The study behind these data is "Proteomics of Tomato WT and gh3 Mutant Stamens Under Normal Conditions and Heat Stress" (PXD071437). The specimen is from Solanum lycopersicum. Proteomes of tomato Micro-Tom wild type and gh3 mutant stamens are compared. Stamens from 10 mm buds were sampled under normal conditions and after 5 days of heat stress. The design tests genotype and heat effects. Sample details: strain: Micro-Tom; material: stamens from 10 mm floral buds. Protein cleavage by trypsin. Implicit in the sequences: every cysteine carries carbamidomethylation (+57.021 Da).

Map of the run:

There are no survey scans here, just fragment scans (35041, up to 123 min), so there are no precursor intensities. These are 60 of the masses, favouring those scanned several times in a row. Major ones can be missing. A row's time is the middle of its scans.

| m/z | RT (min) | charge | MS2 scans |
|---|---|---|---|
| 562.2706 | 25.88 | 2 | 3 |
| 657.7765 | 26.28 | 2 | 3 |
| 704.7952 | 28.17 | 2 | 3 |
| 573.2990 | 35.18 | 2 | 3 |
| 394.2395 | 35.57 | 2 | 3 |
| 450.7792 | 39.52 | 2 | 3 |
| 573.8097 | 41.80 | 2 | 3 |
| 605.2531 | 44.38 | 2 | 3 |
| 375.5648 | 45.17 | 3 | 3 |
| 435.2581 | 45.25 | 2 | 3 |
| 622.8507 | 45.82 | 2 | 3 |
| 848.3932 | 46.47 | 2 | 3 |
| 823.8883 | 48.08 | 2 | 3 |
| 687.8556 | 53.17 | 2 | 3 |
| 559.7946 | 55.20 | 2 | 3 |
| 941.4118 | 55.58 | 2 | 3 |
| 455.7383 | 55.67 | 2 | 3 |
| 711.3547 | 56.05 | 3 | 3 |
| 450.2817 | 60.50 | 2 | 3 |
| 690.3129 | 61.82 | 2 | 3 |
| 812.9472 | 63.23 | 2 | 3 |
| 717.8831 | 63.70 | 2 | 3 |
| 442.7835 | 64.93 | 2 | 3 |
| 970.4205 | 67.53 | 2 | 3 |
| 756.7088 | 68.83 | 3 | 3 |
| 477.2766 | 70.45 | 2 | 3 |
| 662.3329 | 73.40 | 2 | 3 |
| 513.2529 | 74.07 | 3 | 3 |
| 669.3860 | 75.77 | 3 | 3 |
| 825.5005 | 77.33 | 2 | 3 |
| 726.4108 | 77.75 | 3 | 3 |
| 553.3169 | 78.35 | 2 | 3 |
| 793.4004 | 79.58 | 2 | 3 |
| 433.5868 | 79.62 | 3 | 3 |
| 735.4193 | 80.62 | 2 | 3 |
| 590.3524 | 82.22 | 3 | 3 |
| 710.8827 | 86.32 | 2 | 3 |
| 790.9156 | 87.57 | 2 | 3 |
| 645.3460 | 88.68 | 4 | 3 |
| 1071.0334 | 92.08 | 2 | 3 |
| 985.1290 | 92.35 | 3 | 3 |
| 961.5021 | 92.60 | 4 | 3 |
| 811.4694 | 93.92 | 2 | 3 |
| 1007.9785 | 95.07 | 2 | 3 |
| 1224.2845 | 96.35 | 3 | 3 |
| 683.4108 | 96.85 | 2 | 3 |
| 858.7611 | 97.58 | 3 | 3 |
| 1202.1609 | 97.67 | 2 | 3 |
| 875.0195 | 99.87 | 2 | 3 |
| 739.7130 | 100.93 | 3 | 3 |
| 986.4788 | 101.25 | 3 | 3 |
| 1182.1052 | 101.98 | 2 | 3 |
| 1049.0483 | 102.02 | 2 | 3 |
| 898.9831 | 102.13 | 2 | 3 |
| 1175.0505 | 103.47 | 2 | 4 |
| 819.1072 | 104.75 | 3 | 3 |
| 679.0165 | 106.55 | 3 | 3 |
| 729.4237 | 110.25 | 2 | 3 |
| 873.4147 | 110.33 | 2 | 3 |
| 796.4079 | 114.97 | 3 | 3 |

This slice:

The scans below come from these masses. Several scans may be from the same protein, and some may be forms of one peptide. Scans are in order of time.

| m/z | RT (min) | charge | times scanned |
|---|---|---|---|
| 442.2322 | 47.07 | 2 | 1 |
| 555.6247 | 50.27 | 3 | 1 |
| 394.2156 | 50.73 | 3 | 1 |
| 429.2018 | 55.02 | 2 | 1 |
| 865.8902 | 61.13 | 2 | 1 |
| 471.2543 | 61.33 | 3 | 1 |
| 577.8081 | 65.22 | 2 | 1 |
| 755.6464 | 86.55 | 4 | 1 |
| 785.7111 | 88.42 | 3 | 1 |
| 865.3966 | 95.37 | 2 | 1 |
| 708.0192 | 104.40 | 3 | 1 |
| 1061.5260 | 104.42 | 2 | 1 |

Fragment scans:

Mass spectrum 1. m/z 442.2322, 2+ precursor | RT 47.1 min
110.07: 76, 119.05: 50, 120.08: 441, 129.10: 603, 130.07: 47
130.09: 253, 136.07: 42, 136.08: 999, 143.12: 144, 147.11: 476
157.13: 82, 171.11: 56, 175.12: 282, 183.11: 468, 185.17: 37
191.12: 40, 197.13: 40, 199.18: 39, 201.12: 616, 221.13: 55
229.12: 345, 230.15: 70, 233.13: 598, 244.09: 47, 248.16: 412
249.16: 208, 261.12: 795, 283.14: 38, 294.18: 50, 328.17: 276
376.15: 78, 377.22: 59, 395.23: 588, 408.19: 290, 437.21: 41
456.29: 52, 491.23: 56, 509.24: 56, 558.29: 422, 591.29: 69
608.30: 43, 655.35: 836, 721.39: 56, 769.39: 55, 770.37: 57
First choice: IDPYFTK
Match confidence: 0.99
From: Uncharacterized protein (A0A3Q7GMW1)
Peak assignments: 120.08 [immonium F], 129.10 [y1-H2O], 130.09 [y1-NH3], 136.08 [immonium Y], 147.11 [y1], 201.12 [a2], 229.12 [b2], 230.15 [y2-H2O], 233.13 [internal PY-CO], 248.16 [y2], 261.12 [internal PY], 328.17 [y5²⁺], 376.15 [internal DPY], 377.22 [y3-H2O], 395.23 [y3], 408.19 [internal PYF], 509.24 [internal PYFT], 558.29 [y4], 655.35 [y5], 770.37 [y6]

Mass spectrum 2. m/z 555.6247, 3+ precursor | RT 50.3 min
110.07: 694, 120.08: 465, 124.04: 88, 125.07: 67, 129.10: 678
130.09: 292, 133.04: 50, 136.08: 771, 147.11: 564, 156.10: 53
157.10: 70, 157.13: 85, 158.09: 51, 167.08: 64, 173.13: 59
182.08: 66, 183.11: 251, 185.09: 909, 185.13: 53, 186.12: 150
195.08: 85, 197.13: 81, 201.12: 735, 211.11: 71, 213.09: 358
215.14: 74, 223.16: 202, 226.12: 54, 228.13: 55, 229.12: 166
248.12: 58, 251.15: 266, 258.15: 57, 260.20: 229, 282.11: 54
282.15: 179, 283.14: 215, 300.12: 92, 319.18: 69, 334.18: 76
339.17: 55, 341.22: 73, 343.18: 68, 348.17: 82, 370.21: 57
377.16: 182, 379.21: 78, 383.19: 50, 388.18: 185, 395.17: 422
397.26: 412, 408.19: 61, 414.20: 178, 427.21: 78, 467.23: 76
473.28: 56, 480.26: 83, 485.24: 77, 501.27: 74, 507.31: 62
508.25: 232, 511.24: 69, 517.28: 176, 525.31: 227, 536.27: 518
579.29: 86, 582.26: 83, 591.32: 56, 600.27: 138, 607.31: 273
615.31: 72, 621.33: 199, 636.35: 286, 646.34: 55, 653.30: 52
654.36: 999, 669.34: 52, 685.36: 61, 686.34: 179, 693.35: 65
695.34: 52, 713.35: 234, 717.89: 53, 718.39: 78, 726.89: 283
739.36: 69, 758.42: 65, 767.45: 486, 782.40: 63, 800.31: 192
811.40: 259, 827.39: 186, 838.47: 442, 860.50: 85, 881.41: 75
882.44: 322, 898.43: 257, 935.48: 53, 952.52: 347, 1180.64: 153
First choice: DPSGKDINALEQHIK
Match confidence: 0.99
From: Uncharacterized protein (A0A3Q7GMW1)
Peak assignments: 110.07 [immonium H], 129.10 [y1-H2O], 130.09 [y1-NH3], 147.11 [y1], 157.13 [internal AL-CO], 185.09 [a2], 185.13 [internal AL], 186.12 [internal GK], 195.08 [b2-H2O], 213.09 [b2], 223.16 [internal HI-CO], 228.13 [internal IN], 251.15 [internal HI], 260.20 [y2], 282.11 [b3-H2O], 300.12 [b3], 348.17 [b7-H2O²⁺], 370.21 [internal PSGK], 377.16 [internal EQH-H2O], 379.21 [internal QHI], 388.18 [internal SGKD], 395.17 [internal EQH], 397.26 [y3], 414.20 [b8²⁺], 467.23 [b5-H2O], 485.24 [b5], 507.31 [y4-H2O], 508.25 [internal LEQH], 517.28 [y14³⁺], 525.31 [y4], 582.26 [b6-H2O], 600.27 [b6], 636.35 [y5-H2O], 654.36 [y5], 695.34 [b7-H2O], 713.35 [b7], 717.89 [y13-H2O²⁺], 718.39 [y13-NH3²⁺], 726.89 [y13²⁺], 767.45 [y6], 827.39 [b8], 838.47 [y7], 881.41 [b9-NH3], 898.43 [b9], 952.52 [y8], 1180.64 [y10]
Probably mixed in: EVAGFAPYEK (2+, m/z 555.78): 229.12 [b2], 536.27 [y4], 607.31 [y5], 811.40 [y7], 882.44 [y8]

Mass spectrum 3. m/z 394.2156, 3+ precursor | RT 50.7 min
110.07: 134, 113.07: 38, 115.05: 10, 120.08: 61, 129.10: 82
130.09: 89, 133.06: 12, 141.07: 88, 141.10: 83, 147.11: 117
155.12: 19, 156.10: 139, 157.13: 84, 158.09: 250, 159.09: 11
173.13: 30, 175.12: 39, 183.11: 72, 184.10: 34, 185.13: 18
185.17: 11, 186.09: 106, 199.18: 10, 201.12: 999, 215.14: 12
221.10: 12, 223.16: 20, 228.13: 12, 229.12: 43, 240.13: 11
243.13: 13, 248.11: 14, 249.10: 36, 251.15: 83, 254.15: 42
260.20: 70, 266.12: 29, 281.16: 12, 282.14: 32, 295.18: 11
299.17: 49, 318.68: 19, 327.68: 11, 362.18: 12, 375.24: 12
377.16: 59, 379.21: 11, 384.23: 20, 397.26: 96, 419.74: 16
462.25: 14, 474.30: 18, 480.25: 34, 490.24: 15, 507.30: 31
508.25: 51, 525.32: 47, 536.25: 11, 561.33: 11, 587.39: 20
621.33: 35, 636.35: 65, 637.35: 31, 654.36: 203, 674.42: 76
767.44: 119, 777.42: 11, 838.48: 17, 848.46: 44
Compared with scan 2, this peptide measures about 484.23 Da lighter. Shared peaks include scan 2's y1, y2, y3, y4, y5, y6 and y7. Moved by the same mass: that scan's b7 to 229.12 (b2 here).
First choice: DINALEQHIK
Match confidence: 0.99
From: Uncharacterized protein (A0A3Q7GMW1)
Peak assignments: 110.07 [immonium H], 129.10 [y1-H2O], 130.09 [y1-NH3], 147.11 [y1], 157.13 [internal AL-CO], 158.09 [internal NA-CO], 185.13 [internal AL], 186.09 [internal NA], 201.12 [a2], 215.14 [internal LE-CO], 223.16 [internal HI-CO], 228.13 [internal IN], 229.12 [b2], 243.13 [internal LE], 251.15 [internal HI], 260.20 [y2], 266.12 [internal QH], 299.17 [internal INA], 318.68 [y5-H2O²⁺], 327.68 [y5²⁺], 379.21 [internal QHI], 384.23 [y6²⁺], 397.26 [y3], 419.74 [y7²⁺], 507.30 [y4-H2O], 508.25 [internal LEQH], 525.32 [y4], 636.35 [y5-H2O], 654.36 [y5], 767.44 [y6], 838.48 [y7]

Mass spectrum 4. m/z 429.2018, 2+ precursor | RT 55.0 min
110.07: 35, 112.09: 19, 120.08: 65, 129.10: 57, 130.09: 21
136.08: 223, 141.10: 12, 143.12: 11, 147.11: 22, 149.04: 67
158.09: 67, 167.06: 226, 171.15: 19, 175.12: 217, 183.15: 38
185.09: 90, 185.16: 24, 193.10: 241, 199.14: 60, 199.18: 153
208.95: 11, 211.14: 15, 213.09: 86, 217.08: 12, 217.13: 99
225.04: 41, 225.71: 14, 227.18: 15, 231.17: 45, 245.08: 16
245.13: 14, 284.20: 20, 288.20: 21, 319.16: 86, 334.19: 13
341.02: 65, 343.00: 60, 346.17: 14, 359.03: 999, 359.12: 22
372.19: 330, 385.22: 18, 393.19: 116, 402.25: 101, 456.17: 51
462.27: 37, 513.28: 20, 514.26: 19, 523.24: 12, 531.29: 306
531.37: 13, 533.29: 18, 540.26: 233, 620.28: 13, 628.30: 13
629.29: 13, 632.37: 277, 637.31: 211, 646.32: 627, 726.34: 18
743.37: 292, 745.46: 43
First choice: GYPFSMR
Match confidence: 0.95
From: Uncharacterized protein (A0A3Q7GMW1)
Peak assignments: 112.09 [immonium R-NH3], 120.08 [immonium F], 136.08 [immonium Y], 158.09 [y1-NH3], 175.12 [y1], 193.10 [a2], 319.16 [y5²⁺], 393.19 [y3], 523.24 [y4-NH3], 540.26 [y4], 637.31 [y5]
Probably mixed in: LIGLVTSR (2+, m/z 429.77): 227.18 [b2], 284.20 [b3], 462.27 [y4], 632.37 [y6], 745.46 [y7]

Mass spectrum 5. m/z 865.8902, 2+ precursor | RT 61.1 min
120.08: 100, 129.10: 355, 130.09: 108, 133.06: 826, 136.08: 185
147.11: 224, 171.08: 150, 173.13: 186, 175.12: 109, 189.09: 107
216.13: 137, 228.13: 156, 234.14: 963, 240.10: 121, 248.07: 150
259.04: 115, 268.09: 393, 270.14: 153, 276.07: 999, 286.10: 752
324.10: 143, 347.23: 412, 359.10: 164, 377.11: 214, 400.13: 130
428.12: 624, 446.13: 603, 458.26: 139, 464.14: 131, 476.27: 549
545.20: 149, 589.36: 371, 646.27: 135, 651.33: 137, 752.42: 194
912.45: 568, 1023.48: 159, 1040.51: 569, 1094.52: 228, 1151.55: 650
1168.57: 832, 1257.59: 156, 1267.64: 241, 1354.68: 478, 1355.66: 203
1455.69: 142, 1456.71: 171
First choice: DCTSVQQCYLELSK
Match confidence: 0.99
From: Uncharacterized protein (A0A3Q7GMW1)
Peak assignments: 129.10 [y1-H2O], 130.09 [y1-NH3], 136.08 [immonium Y], 147.11 [y1], 171.08 [internal TS-H2O], 189.09 [internal TS], 216.13 [y2-H2O], 228.13 [internal VQ], 234.14 [y2], 248.07 [a2], 276.07 [b2], 324.10 [internal CY], 347.23 [y3], 359.10 [b3-H2O], 377.11 [b3], 446.13 [b4-H2O], 458.26 [y4-H2O], 464.14 [b4], 476.27 [y4], 545.20 [b5-H2O], 589.36 [y5], 752.42 [y6], 912.45 [y7], 1023.48 [y8-NH3], 1040.51 [y8], 1151.55 [y9-NH3], 1168.57 [y9], 1267.64 [y10], 1354.68 [y11]

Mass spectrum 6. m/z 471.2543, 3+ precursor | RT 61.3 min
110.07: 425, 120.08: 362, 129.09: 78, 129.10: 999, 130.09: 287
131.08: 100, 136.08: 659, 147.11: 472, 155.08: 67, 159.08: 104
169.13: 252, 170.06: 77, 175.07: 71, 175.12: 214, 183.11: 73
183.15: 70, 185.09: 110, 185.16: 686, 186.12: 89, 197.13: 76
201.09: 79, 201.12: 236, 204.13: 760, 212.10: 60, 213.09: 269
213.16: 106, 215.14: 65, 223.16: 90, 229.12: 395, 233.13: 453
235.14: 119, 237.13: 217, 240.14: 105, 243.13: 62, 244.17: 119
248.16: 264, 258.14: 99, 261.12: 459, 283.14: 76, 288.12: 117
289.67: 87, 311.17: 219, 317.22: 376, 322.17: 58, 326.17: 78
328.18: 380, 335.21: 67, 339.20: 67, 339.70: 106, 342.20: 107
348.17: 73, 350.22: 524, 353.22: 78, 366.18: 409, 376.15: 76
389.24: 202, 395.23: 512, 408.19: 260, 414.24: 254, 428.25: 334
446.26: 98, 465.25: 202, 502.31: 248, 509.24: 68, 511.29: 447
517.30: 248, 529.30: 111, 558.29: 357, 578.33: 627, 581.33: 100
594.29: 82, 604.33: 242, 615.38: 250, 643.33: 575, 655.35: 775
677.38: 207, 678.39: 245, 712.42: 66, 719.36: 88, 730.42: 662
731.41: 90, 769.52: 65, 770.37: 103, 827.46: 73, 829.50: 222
Relative to scan 1, the neutral mass is about 528.29 Da heavier. Shared peaks include that scan's y1, y2, y3, y4, y5, y5²⁺ and y6.
First choice: EKLSAIDPYFTK
Match confidence: 0.99
From: Uncharacterized protein (A0A3Q7GMW1)
Peak assignments: 120.08 [immonium F], 129.10 [y1-H2O], 130.09 [y1-NH3], 136.08 [immonium Y], 147.11 [y1], 240.14 [b2-H2O], 248.16 [y2], 258.14 [b2], 326.17 [internal IDP], 328.18 [y5²⁺], 353.22 [b3-H2O], 376.15 [internal DPY], 395.23 [y3], 408.19 [internal PYF], 465.25 [precursor-H2O³⁺], 509.24 [internal PYFT], 511.29 [b5-H2O], 529.30 [b5], 558.29 [y4], 655.35 [y5], 770.37 [y6]

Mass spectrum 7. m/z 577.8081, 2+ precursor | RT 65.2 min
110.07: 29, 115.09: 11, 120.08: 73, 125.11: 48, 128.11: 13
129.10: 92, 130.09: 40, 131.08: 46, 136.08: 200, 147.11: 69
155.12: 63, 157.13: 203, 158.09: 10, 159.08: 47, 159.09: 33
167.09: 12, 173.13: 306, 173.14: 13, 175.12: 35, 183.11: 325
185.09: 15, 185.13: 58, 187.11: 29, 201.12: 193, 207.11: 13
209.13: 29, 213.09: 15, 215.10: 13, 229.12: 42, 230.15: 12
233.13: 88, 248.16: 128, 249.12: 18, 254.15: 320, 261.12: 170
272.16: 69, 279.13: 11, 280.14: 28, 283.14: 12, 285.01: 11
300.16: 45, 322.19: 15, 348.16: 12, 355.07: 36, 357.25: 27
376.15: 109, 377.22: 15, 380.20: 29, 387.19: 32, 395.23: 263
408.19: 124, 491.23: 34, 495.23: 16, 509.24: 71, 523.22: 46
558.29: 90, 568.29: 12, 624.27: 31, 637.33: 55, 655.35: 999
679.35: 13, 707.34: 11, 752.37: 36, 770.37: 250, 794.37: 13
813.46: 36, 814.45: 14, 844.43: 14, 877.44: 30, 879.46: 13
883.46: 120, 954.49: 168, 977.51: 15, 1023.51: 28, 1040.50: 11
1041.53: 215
Compared with scan 6, the neutral mass is about 257.14 Da lighter. Recurring here: scan 6's y1, y2, y3, y4, y5 and y6. Moved by the same mass: scan 6's b5 to 272.16 (b3 here).
First choice: LSAIDPYFTK
Match confidence: 0.99
From: Uncharacterized protein (A0A3Q7GMW1)
Peak assignments: 120.08 [immonium F], 129.10 [y1-H2O], 130.09 [y1-NH3], 131.08 [internal SA-CO], 136.08 [immonium Y], 147.11 [y1], 157.13 [internal AI-CO], 159.08 [internal SA], 173.13 [a2], 183.11 [b2-H2O], 185.09 [internal DP-CO], 185.13 [internal AI], 201.12 [b2], 213.09 [internal DP], 229.12 [internal ID], 230.15 [y2-H2O], 233.13 [internal PY-CO], 248.16 [y2], 249.12 [internal FT], 254.15 [b3-H2O], 261.12 [internal PY], 272.16 [b3], 300.16 [internal AID], 376.15 [internal DPY], 377.22 [y3-H2O], 387.19 [internal SAID], 395.23 [y3], 408.19 [internal PYF], 509.24 [internal PYFT], 558.29 [y4], 637.33 [y5-H2O], 655.35 [y5], 752.37 [y6-H2O], 770.37 [y6], 883.46 [y7], 954.49 [y8], 1023.51 [y9-H2O], 1041.53 [y9]

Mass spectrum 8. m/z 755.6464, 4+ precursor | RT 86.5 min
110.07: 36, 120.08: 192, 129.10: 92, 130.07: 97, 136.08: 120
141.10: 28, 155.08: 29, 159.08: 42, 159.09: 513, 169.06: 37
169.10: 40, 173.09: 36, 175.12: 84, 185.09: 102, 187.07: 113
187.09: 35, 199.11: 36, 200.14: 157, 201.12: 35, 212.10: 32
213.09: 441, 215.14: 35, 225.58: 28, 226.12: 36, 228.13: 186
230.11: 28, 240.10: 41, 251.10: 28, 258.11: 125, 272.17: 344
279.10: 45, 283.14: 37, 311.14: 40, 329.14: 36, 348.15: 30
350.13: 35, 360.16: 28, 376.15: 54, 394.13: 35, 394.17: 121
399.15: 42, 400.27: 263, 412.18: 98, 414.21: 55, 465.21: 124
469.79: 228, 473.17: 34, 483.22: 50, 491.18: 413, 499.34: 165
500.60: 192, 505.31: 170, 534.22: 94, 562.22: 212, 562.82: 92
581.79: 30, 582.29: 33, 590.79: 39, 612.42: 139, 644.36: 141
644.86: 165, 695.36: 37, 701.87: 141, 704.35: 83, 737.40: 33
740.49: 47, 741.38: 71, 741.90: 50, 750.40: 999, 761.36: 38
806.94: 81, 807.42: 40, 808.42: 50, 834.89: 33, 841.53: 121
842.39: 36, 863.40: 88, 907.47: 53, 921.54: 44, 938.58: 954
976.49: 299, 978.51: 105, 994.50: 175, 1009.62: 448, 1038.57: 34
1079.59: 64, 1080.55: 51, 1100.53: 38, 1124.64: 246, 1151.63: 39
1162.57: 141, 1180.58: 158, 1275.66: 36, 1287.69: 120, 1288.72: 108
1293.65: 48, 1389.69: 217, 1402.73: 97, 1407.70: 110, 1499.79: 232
First choice: EGAATAVSHGLWLNIPDYDAPTQLVKPR
Match confidence: 0.99
From: Uncharacterized protein (A0A3Q7GMW1)
Peak assignments: 110.07 [immonium H], 136.08 [immonium Y], 141.10 [internal AP-CO], 155.08 [internal AT-H2O], 159.08 [a2], 159.09 [immonium W], 169.06 [b2-H2O], 169.10 [internal AP], 173.09 [internal AT], 175.12 [y1], 185.09 [internal PD-CO], 187.07 [b2], 199.11 [internal PT], 200.14 [internal LN-CO], 213.09 [internal PD], 228.13 [internal LN], 230.11 [a3], 240.10 [b3-H2O], 251.10 [internal DY-CO], 258.11 [b3], 272.17 [y2], 279.10 [internal DY], 311.14 [b4-H2O], 329.14 [b4], 350.13 [internal YDA], 376.15 [internal PDY], 394.13 [internal DYD], 400.27 [y3], 412.18 [b5-H2O], 414.21 [internal WLN], 469.79 [y8²⁺], 483.22 [b6-H2O], 491.18 [internal PDYD], 499.34 [y4], 500.60 [y13³⁺], 505.31 [y9²⁺], 562.22 [internal PDYDA], 562.82 [y10²⁺], 581.79 [b12-H2O²⁺], 582.29 [b7-H2O], 590.79 [b12²⁺], 612.42 [y5], 644.36 [y11²⁺], 644.86 [y11²⁺ isotope], 695.36 [b14-H2O²⁺], 701.87 [y12²⁺], 704.35 [b14²⁺], 740.49 [y6], 750.40 [y13²⁺], 806.94 [y14²⁺], 807.42 [y21³⁺], 841.53 [y7], 863.40 [b10-H2O], 938.58 [y8], 976.49 [b11-H2O], 994.50 [b11], 1009.62 [y9], 1124.64 [y10], 1162.57 [b12-H2O], 1180.58 [b12], 1275.66 [b13-H2O], 1287.69 [y11], 1293.65 [b13], 1389.69 [b14-H2O], 1402.73 [y12], 1407.70 [b14], 1499.79 [y13]

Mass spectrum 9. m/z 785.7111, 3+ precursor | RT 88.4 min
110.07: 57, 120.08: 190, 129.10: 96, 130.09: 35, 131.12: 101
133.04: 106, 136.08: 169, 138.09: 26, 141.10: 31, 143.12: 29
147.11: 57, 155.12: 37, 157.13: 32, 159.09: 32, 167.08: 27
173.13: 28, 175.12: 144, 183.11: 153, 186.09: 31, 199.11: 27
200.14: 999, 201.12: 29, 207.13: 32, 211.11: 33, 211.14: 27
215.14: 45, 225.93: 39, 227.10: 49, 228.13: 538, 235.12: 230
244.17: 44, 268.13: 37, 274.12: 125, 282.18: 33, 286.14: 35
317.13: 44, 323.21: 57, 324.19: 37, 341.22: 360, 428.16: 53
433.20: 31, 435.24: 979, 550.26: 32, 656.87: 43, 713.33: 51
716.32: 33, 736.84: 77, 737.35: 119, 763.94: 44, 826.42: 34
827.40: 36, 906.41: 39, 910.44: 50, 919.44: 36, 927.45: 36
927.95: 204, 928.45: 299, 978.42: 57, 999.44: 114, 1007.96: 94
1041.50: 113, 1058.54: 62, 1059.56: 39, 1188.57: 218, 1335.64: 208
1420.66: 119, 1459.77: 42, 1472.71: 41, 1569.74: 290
First choice: NLLCPSTPHFFNTLYDPYR
Match confidence: 0.99
From: Uncharacterized protein (A0A3Q7GMW1)
Peak assignments: 110.07 [immonium H], 120.08 [immonium F], 133.04 [immonium C(cam)], 136.08 [immonium Y], 175.12 [y1], 199.11 [internal TP], 200.14 [a2], 207.13 [internal PH-CO], 211.11 [b2-NH3], 215.14 [internal TL], 228.13 [b2], 235.12 [internal PH], 268.13 [internal PST-H2O], 274.12 [internal LC], 286.14 [internal PST], 323.21 [b3-H2O], 324.19 [b3-NH3], 341.22 [b3], 435.24 [y3], 550.26 [y4], 713.33 [y5], 736.84 [y11²⁺], 737.35 [y11²⁺ isotope], 826.42 [y6], 827.40 [y13-NH3²⁺], 910.44 [y7-NH3], 919.44 [y15-NH3²⁺], 927.45 [y7], 927.95 [y15²⁺], 928.45 [y15²⁺ isotope], 999.44 [y16-NH3²⁺], 1007.96 [y16²⁺], 1041.50 [y8], 1188.57 [y9], 1335.64 [y10], 1472.71 [y11], 1569.74 [y12]

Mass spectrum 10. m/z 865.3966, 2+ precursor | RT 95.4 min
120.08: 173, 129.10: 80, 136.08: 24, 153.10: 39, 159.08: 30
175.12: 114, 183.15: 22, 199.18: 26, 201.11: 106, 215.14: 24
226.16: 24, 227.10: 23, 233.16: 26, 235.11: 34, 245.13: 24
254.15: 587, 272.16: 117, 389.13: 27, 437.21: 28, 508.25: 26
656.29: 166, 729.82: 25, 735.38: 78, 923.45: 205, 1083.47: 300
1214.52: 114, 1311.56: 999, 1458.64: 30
First choice: GTLFPMCGMNLAFDR
Match confidence: 0.99
From: Uncharacterized protein (A0A3Q7GMW1)
Peak assignments: 120.08 [immonium F], 159.08 [b2], 175.12 [y1], 215.14 [internal TL], 245.13 [internal FP], 254.15 [b3-H2O], 272.16 [b3], 389.13 [internal PMC], 437.21 [y3], 508.25 [y4], 656.29 [y11²⁺], 729.82 [y12²⁺], 735.38 [y6], 923.45 [y8], 1083.47 [y9], 1214.52 [y10], 1311.56 [y11], 1458.64 [y12]

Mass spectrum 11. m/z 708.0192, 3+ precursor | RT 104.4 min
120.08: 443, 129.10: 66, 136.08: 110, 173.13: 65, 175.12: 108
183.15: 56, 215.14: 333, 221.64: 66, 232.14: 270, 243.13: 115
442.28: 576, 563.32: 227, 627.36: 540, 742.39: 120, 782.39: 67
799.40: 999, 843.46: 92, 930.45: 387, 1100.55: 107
First choice: ELIGPAMYFGLMGDGQPIGR
Match confidence: 0.90
From: Uncharacterized protein (A0A3Q7GMW1)
Peak assignments: 120.08 [immonium F], 136.08 [immonium Y], 175.12 [y1], 215.14 [a2], 221.64 [y4²⁺], 232.14 [y2], 243.13 [b2], 442.28 [y4], 563.32 [b6-H2O], 627.36 [y6], 742.39 [y7], 782.39 [y8-NH3], 799.40 [y8], 930.45 [y9], 1100.55 [y11]

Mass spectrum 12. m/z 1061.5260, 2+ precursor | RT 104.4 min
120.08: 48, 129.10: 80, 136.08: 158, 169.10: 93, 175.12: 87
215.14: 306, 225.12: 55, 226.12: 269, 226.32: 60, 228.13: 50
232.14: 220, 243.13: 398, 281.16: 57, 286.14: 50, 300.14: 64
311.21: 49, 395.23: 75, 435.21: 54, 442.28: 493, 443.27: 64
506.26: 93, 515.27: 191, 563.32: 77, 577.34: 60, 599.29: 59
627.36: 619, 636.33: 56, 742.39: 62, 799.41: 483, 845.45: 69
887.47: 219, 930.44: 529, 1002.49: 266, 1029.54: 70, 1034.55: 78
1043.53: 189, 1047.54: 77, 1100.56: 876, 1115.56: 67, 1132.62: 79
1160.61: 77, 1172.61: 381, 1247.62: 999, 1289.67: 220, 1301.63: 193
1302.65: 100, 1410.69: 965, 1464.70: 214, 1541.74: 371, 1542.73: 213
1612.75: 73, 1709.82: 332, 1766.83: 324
The same neutral mass as scan 11, at another charge and at about the same time. The peaks in common include scan 11's y1, y2, y4, y6, y7, y8, y9 and y11.
First choice: ELIGPAMYFGLMGDGQPIGR
Match confidence: 0.99
From: Uncharacterized protein (A0A3Q7GMW1)
Peak assignments: 120.08 [immonium F], 136.08 [immonium Y], 169.10 [internal PA], 175.12 [y1], 215.14 [a2], 225.12 [b2-H2O], 226.12 [internal QP], 232.14 [y2], 243.13 [b2], 300.14 [internal PAM], 395.23 [b4-H2O], 442.28 [y4], 563.32 [b6-H2O], 627.36 [y6], 742.39 [y7], 799.41 [y8], 930.44 [y9], 1043.53 [y10], 1100.56 [y11], 1247.62 [y12], 1410.69 [y13], 1612.75 [y15], 1709.82 [y16], 1766.83 [y17]

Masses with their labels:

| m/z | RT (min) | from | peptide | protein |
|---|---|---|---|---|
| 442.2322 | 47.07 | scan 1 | IDPYFTK | Uncharacterized protein (A0A3Q7GMW1) |
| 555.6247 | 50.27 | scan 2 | DPSGKDINALEQHIK | Uncharacterized protein (A0A3Q7GMW1) |
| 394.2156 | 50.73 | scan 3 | DINALEQHIK | Uncharacterized protein (A0A3Q7GMW1) |
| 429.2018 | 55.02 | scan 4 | GYPFSMR | Uncharacterized protein (A0A3Q7GMW1) |
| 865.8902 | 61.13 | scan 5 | DCTSVQQCYLELSK | Uncharacterized protein (A0A3Q7GMW1) |
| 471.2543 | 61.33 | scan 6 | EKLSAIDPYFTK | Uncharacterized protein (A0A3Q7GMW1) |
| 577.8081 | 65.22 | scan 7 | LSAIDPYFTK | Uncharacterized protein (A0A3Q7GMW1) |
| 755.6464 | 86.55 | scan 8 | EGAATAVSHGLWLNIPDYDAPTQLVKPR | Uncharacterized protein (A0A3Q7GMW1) |
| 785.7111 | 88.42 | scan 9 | NLLCPSTPHFFNTLYDPYR | Uncharacterized protein (A0A3Q7GMW1) |
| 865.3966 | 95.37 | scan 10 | GTLFPMCGMNLAFDR | Uncharacterized protein (A0A3Q7GMW1) |
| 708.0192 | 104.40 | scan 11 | ELIGPAMYFGLMGDGQPIGR | Uncharacterized protein (A0A3Q7GMW1) |
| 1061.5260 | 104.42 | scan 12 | ELIGPAMYFGLMGDGQPIGR | Uncharacterized protein (A0A3Q7GMW1) |

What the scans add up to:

- Scans 1, 2, 3, 4, 5, 6, 7, 8, 9, 10, 11 and 12: 11 peptides of Uncharacterized protein (A0A3Q7GMW1). These scans cover residues 112-145, 153-187, 203-237, 302-315 and 319-330 of its 965 residues.